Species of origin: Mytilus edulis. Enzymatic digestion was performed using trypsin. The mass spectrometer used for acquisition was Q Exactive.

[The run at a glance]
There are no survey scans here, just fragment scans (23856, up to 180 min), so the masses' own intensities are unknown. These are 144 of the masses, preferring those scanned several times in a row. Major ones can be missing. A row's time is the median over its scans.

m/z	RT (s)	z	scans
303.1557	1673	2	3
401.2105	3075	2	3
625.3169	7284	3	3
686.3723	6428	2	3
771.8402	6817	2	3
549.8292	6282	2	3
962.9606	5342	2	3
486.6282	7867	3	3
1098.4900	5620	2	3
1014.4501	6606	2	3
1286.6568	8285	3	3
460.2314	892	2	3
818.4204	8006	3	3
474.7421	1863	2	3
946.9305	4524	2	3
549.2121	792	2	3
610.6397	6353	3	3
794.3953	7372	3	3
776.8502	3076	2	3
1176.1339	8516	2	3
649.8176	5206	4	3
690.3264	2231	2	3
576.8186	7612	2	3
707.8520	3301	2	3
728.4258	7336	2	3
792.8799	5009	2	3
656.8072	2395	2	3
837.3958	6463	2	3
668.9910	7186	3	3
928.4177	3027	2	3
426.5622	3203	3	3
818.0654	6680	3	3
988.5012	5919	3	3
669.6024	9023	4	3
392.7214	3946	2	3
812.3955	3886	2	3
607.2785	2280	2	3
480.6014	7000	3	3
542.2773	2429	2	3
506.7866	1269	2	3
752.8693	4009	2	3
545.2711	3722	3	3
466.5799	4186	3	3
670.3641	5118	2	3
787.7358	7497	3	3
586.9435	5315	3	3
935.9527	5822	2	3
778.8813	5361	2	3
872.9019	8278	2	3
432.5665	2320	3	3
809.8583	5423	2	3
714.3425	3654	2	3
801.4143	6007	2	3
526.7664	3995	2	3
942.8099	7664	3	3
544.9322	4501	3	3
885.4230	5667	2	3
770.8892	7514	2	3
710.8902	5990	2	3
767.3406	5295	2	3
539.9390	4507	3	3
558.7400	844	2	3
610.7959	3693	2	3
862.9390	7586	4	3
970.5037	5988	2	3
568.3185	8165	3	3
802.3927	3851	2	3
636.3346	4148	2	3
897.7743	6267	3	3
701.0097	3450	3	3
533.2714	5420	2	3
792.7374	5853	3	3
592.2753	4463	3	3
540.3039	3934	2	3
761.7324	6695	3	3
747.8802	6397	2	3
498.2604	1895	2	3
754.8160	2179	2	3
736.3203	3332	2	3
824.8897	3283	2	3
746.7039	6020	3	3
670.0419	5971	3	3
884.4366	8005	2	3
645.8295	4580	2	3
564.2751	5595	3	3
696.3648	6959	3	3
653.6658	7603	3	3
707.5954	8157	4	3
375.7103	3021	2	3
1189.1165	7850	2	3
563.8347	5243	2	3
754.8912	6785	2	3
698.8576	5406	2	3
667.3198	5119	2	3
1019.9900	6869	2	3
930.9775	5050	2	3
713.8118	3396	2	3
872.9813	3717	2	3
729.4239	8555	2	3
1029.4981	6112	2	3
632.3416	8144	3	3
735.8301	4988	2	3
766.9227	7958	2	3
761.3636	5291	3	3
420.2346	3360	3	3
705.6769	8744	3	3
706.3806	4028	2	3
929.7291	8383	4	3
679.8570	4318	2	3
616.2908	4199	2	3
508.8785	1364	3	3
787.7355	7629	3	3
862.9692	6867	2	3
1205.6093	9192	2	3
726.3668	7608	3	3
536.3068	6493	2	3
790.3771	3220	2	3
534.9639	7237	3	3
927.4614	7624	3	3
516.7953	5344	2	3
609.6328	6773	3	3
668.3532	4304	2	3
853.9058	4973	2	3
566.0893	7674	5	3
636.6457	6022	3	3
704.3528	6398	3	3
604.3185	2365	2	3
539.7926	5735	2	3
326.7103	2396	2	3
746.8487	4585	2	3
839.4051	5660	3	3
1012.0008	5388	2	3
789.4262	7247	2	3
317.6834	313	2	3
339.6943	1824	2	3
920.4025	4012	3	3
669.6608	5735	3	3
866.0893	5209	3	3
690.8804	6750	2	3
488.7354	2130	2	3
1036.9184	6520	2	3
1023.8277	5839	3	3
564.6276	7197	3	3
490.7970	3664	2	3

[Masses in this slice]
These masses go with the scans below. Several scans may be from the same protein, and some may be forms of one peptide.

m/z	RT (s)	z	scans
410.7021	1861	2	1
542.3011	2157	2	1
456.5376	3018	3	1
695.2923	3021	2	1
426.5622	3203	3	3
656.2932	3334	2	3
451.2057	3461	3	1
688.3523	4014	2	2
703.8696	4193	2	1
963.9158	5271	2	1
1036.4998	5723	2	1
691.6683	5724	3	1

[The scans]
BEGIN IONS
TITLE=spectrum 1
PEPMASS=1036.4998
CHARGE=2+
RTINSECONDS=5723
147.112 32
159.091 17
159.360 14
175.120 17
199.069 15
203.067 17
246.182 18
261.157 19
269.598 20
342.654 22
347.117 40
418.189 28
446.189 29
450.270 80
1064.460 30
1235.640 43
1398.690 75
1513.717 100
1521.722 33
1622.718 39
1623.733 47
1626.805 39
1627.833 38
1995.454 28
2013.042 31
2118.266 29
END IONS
Potential peptides:
* GSSDVIDYNGERTLDGFVK	highly likely
Protein: Protein disulfide-isomerase (MEDL_49254, A0A8S3TYR7)
Fragment annotation:
147.112 → y1
203.067 → internal-SD
246.182 → y2
347.117 → b4
418.189 → a5
446.189 → b5
450.270 → y4
1235.640 → y11
1398.690 → y12
1513.717 → y13
1622.718 → b15
1623.733 → b15 isotope
1626.805 → y14

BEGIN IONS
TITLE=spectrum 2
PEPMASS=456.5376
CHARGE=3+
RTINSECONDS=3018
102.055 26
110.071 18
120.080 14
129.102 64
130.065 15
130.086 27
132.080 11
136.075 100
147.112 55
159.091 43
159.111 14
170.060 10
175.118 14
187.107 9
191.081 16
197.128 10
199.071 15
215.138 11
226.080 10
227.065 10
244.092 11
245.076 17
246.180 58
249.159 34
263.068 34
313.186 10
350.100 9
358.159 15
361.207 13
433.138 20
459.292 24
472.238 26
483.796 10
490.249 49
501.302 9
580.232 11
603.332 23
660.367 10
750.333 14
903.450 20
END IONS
Potential peptides:
* M(ox)DSTANEIEDVK	almost certain
Protein: Protein disulfide-isomerase (MEDL_49254, A0A8S3TYR7)
Fragment annotation:
102.055 → E immonium
129.102 → y1-H2O
130.086 → y1-NH3
147.112 → y1
199.071 → b2-CH4SO
246.180 → y2
263.068 → b2
350.100 → b3
358.159 → internal-IED
361.207 → y3
433.138 → b4-H2O
472.238 → y4-H2O
490.249 → y4
603.332 → y5

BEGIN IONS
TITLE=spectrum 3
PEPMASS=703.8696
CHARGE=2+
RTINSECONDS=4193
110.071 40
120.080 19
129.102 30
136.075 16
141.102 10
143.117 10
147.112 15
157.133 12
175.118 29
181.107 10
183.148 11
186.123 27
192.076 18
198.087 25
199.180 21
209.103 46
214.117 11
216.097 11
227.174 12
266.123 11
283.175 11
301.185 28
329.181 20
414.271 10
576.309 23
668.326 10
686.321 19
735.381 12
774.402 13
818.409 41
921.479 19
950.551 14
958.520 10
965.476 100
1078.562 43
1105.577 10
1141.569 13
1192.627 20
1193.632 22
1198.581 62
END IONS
Potential peptides:
* LQSLMVVSEC(cam)IK	about even
Protein: Uncharacterized protein (MEDL_66372, A0A8S3VB08), if the peptide is right
Fragment annotation:
129.102 → y1-H2O
147.112 → y1
301.185 → a3
329.181 → b3
965.476 → y8
1078.562 → y9

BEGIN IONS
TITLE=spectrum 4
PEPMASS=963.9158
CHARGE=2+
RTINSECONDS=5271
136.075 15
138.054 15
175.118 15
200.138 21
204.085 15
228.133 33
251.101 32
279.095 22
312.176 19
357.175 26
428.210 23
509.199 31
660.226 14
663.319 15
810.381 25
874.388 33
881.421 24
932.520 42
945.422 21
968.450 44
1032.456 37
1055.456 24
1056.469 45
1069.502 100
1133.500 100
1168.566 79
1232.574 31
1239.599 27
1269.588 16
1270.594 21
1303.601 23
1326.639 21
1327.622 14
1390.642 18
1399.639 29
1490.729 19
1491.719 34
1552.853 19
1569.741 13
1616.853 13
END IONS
Potential peptides:
* DYGSNSAVTSAFNYM(ox)QR	almost certain
Protein: Tetraspanin (MEDL_24028, A0A8S3RYR7)
Fragment annotation:
136.075 → Y immonium
175.118 → y1
251.101 → a2
279.095 → b2
663.319 → y5-CH4SO
810.381 → y6-CH4SO
874.388 → y6
881.421 → y7-CH4SO
945.422 → y7
968.450 → y8-CH4SO
1032.456 → y8
1069.502 → y9-CH4SO
1133.500 → y9
1168.566 → y10-CH4SO
1232.574 → y10
1239.599 → y11-CH4SO
1303.601 → y11
1326.639 → y12-CH4SO
1390.642 → y12
Probably mixed in: NLEAVETLGSTSTIC(cam)SDK [z=2] - b2 228.133, b3 357.175, b4 428.210, y4 509.199, y12 1269.588

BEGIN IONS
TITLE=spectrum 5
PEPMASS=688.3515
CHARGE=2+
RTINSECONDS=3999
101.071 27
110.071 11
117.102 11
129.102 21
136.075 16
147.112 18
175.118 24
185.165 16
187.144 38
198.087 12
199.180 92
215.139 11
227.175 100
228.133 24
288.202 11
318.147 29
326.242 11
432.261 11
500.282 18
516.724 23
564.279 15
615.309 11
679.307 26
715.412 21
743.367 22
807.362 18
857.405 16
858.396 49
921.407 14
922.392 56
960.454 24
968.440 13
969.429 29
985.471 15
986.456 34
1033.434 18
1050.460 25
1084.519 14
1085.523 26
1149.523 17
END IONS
Potential peptides:
* LLVQNQDEM(ox)LR as its M+1 isotope	highly likely
Protein: ADP/ATP translocase (MEDL_43957, A0A8S3TBB4)
Fragment annotation:
101.071 → Q immonium
175.118 → y1
199.180 → a2
227.175 → b2
288.202 → y2
326.242 → b3
500.282 → y4-CH4SO
516.724 → y8-NH3 2+
564.279 → y4
615.309 → y5-CH4SO
679.307 → y5
743.367 → y6-CH4SO
807.362 → y6
857.405 → y7-CH4SO
921.407 → y7
985.471 → y8-CH4SO

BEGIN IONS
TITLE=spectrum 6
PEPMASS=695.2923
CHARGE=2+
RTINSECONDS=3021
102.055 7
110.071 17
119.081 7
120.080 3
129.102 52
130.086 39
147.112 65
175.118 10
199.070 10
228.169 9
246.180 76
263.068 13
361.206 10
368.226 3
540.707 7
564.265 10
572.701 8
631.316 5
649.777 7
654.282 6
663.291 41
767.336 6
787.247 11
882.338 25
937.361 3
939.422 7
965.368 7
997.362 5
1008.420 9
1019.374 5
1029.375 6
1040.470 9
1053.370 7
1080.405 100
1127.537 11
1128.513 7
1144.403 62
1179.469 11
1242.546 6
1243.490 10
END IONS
Relative to scan 2, this peptide measures about 21.98 Da heavier. Recurring here: scan 2's b2, y1, y2 and y3.
Potential peptides:
* M(ox)DSTANEIEDVK plus a sodium ion in place of a proton (+21.982 Da), site not determined	highly likely
Protein: Protein disulfide-isomerase (MEDL_49254, A0A8S3TYR7)
Fragment annotation:
102.055 → E immonium
129.102 → y1-H2O
130.086 → y1-NH3
147.112 → y1
199.070 → b2-CH4SO
228.169 → y2-H2O
246.180 → y2
263.068 → b2
361.206 → y3
564.265 → y10 2+
663.291 → parent-CH4SO 2+
787.247 → b7
882.338 → b8-H2O
939.422 → y8
1029.375 → b9
1040.470 → y9
1080.405 → b10-CH4SO
1127.537 → y10
1144.403 → b10
1179.469 → b11-CH4SO
1242.546 → y11
1243.490 → b11

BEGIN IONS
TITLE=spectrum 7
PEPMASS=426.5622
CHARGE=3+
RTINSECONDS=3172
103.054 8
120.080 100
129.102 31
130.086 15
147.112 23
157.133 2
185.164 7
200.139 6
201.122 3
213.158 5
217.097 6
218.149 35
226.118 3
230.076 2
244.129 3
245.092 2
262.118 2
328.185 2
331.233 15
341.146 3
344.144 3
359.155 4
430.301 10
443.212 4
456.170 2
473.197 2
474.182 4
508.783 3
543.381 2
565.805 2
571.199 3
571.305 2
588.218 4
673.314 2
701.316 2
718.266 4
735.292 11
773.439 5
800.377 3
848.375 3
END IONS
Potential peptides:
* FNDKDDIVIAK	almost certain
Protein: Protein disulfide-isomerase (MEDL_49254, A0A8S3TYR7)
Fragment annotation:
120.080 → F immonium
129.102 → y1-H2O
130.086 → y1-NH3
147.112 → y1
185.164 → internal-IV-CO
200.139 → y2-H2O
201.122 → y2-NH3
213.158 → internal-IV
218.149 → y2
230.076 → internal-ND
244.129 → internal-DK
245.092 → b2-NH3
262.118 → b2
328.185 → internal-DIV
331.233 → y3
344.144 → internal-DDI
359.155 → internal-DKD
430.301 → y4
443.212 → internal-DDIV
473.197 → internal-NDKD
474.182 → internal-DKDD
508.783 → y9 2+
543.381 → y5
565.805 → y10 2+
718.266 → b6-NH3
735.292 → b6
773.439 → y7
848.375 → b7

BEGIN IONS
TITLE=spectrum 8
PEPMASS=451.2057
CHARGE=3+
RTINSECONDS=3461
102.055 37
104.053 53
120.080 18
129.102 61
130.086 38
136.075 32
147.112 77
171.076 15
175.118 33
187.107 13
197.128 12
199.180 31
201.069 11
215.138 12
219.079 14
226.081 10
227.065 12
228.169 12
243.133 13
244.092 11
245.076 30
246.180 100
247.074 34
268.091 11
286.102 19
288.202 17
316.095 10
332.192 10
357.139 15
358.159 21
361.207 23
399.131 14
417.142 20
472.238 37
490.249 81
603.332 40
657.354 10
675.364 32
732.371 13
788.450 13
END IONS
Compared with scan 2, this peptide measures about 16.00 Da lighter. The peaks in common include that scan's y1, y2, y3, y4 and y5. Moved by the same mass: scan 2's b2 to 247.074.
Potential peptides:
* MDSTANEIEDVK	almost certain
Protein: Protein disulfide-isomerase (MEDL_49254, A0A8S3TYR7)
Fragment annotation:
102.055 → E immonium
104.053 → M immonium
129.102 → y1-H2O
130.086 → y1-NH3
147.112 → y1
215.138 → internal-EI-CO
219.079 → a2
226.081 → internal-NE-H2O
227.065 → internal-ED-H2O
228.169 → y2-H2O
243.133 → internal-EI
244.092 → internal-NE
245.076 → internal-ED
246.180 → y2
247.074 → b2
316.095 → b3-H2O
358.159 → internal-IED
361.207 → y3
417.142 → b4-H2O
472.238 → y4-H2O
490.249 → y4
603.332 → y5
732.371 → y6

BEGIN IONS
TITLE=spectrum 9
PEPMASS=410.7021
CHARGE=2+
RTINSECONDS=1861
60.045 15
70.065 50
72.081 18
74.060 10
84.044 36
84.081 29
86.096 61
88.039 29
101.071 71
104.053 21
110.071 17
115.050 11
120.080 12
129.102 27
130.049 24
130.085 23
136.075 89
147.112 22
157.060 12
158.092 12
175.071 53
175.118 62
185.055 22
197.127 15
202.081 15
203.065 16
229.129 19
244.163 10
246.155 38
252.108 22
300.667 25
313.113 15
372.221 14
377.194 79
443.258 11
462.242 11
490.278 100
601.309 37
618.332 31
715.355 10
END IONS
Potential peptides:
* DSQLMAR	almost certain
Protein: Tetraspanin (MEDL_24028, A0A8S3RYR7)
Fragment annotation:
60.045 → S immonium
84.044 → Q-NH3 immonium
86.096 → L/I immonium
88.039 → a1
101.071 → Q immonium
104.053 → M immonium
158.092 → y1-NH3
175.071 → a2
175.118 → y1
185.055 → b2-H2O
203.065 → b2
229.129 → y2-NH3
246.155 → y2
313.113 → b3-H2O
377.194 → y3
490.278 → y4
601.309 → y5-NH3
618.332 → y5

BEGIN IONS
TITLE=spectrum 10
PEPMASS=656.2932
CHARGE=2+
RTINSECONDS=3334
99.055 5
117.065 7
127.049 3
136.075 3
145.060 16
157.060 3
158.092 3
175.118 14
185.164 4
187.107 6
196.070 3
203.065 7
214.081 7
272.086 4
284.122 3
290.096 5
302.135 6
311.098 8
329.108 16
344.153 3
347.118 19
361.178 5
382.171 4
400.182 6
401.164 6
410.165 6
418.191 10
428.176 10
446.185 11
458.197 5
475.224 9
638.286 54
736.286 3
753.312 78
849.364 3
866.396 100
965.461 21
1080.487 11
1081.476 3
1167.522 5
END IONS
Against scan 1, the neutral mass is about 760.41 Da lighter. Shared peaks include that scan's b4 and b5. Shifted by that mass: scan 1's y11 to 475.224 (y4 here), y12 to 638.286 (y5 here), y13 to 753.312 (y6 here), y14 to 866.396 (y7 here).
Potential peptides:
* GSSDVIDYNGER	almost certain
Protein: Protein disulfide-isomerase (MEDL_49254, A0A8S3TYR7)
Fragment annotation:
117.065 → a2
127.049 → b2-H2O
136.075 → Y immonium
145.060 → b2
158.092 → y1-NH3
175.118 → y1
203.065 → internal-SD
214.081 → b3-H2O
272.086 → internal-SSD-H2O
284.122 → internal-SDV-H2O
290.096 → internal-SSD
302.135 → internal-SDV
329.108 → b4-H2O
344.153 → y3-NH3
347.118 → b4
361.178 → y3
418.191 → a5
428.176 → b5-H2O
446.185 → b5
458.197 → y4-NH3
475.224 → y4
638.286 → y5
736.286 → y6-NH3
753.312 → y6
849.364 → y7-NH3
866.396 → y7
965.461 → y8
1080.487 → y9
1167.522 → y10

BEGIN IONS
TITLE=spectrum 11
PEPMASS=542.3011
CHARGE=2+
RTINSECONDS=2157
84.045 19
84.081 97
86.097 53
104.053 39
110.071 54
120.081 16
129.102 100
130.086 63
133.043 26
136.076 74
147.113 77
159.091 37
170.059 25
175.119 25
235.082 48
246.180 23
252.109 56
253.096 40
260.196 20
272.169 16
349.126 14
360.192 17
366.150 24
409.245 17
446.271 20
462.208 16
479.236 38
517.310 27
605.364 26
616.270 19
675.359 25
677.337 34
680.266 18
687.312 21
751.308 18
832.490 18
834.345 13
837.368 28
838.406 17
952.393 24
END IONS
Potential peptides:
* NHNLPVYVK	almost certain
Protein: Large ribosomal subunit protein mL49 (MEDL_61967, A0A8S3UYR2)
Fragment annotation:
84.081 → K-NH3 immonium
86.097 → L/I immonium
110.071 → H immonium
129.102 → y1-H2O
130.086 → y1-NH3
136.076 → Y immonium
147.113 → y1
235.082 → b2-NH3
246.180 → y2
252.109 → b2
349.126 → b3-NH3
360.192 → internal-PVY
366.150 → b3
409.245 → y3
462.208 → b4-NH3
479.236 → b4
605.364 → y5
675.359 → b6
832.490 → y7
Probably mixed in: MDC(cam)C(cam)ASIAR [z=2] - y1 175.119, y4 446.271, y5 517.310, y6 677.337, y7 837.368, y8 952.393

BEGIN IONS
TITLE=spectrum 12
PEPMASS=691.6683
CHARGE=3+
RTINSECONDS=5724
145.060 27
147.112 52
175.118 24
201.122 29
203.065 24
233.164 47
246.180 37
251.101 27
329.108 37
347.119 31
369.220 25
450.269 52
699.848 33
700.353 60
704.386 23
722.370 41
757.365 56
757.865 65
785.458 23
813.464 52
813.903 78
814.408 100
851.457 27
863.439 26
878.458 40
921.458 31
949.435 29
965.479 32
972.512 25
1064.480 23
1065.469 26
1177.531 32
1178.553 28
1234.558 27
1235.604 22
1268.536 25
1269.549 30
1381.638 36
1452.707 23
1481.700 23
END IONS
Potential peptides:
* GSSDVIDYNGERTLDGFVK as its M+1 isotope	highly likely
Protein: Protein disulfide-isomerase (MEDL_49254, A0A8S3TYR7)
Fragment annotation:
145.060 → b2
147.112 → y1
246.180 → y2
329.108 → b4-H2O
347.119 → b4
450.269 → y4
699.848 → y12 2+
700.353 → y12 2+ isotope
757.365 → y13 2+
757.865 → y13 2+ isotope
813.903 → y14 2+
814.408 → y14 2+ isotope
863.439 → y15 2+

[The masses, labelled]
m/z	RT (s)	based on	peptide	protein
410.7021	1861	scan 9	DSQLMAR	Tetraspanin (A0A8S3RYR7)
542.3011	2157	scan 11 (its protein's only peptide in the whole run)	NHNLPVYVK	Large ribosomal subunit protein mL49 (A0A8S3UYR2) (rests on one peptide)
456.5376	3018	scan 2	M(ox)DSTANEIEDVK	Protein disulfide-isomerase (A0A8S3TYR7)
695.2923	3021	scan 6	M(ox)DSTANEIEDVK with a sodium ion in place of a proton (+21.982 Da) (unlocalised)	Protein disulfide-isomerase (A0A8S3TYR7)
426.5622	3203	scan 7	FNDKDDIVIAK	Protein disulfide-isomerase (A0A8S3TYR7)
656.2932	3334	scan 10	GSSDVIDYNGER	Protein disulfide-isomerase (A0A8S3TYR7)
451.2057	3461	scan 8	MDSTANEIEDVK	Protein disulfide-isomerase (A0A8S3TYR7)
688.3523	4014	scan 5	LLVQNQDEM(ox)LR as its M+1 isotope	ADP/ATP translocase (A0A8S3TBB4)
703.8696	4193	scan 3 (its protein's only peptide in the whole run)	LQSLMVVSEC(cam)IK (uncertain)	Uncharacterized protein (A0A8S3VB08), if the peptide is right (rests on one peptide)
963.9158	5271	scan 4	DYGSNSAVTSAFNYM(ox)QR	Tetraspanin (A0A8S3RYR7)
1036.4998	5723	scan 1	GSSDVIDYNGERTLDGFVK	Protein disulfide-isomerase (A0A8S3TYR7)
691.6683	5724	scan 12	GSSDVIDYNGERTLDGFVK as its M+1 isotope	Protein disulfide-isomerase (A0A8S3TYR7)

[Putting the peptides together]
- Scans 1, 2, 6, 7, 8, 10 and 12: 4 peptides of Protein disulfide-isomerase (MEDL_49254, A0A8S3TYR7). These scans cover residues 410-432 and 445-463 of its 497 residues.
- Scans 4 and 9: 2 peptides of Tetraspanin (MEDL_24028, A0A8S3RYR7). These scans cover residues 121-127 and 132-148 of its 293 residues.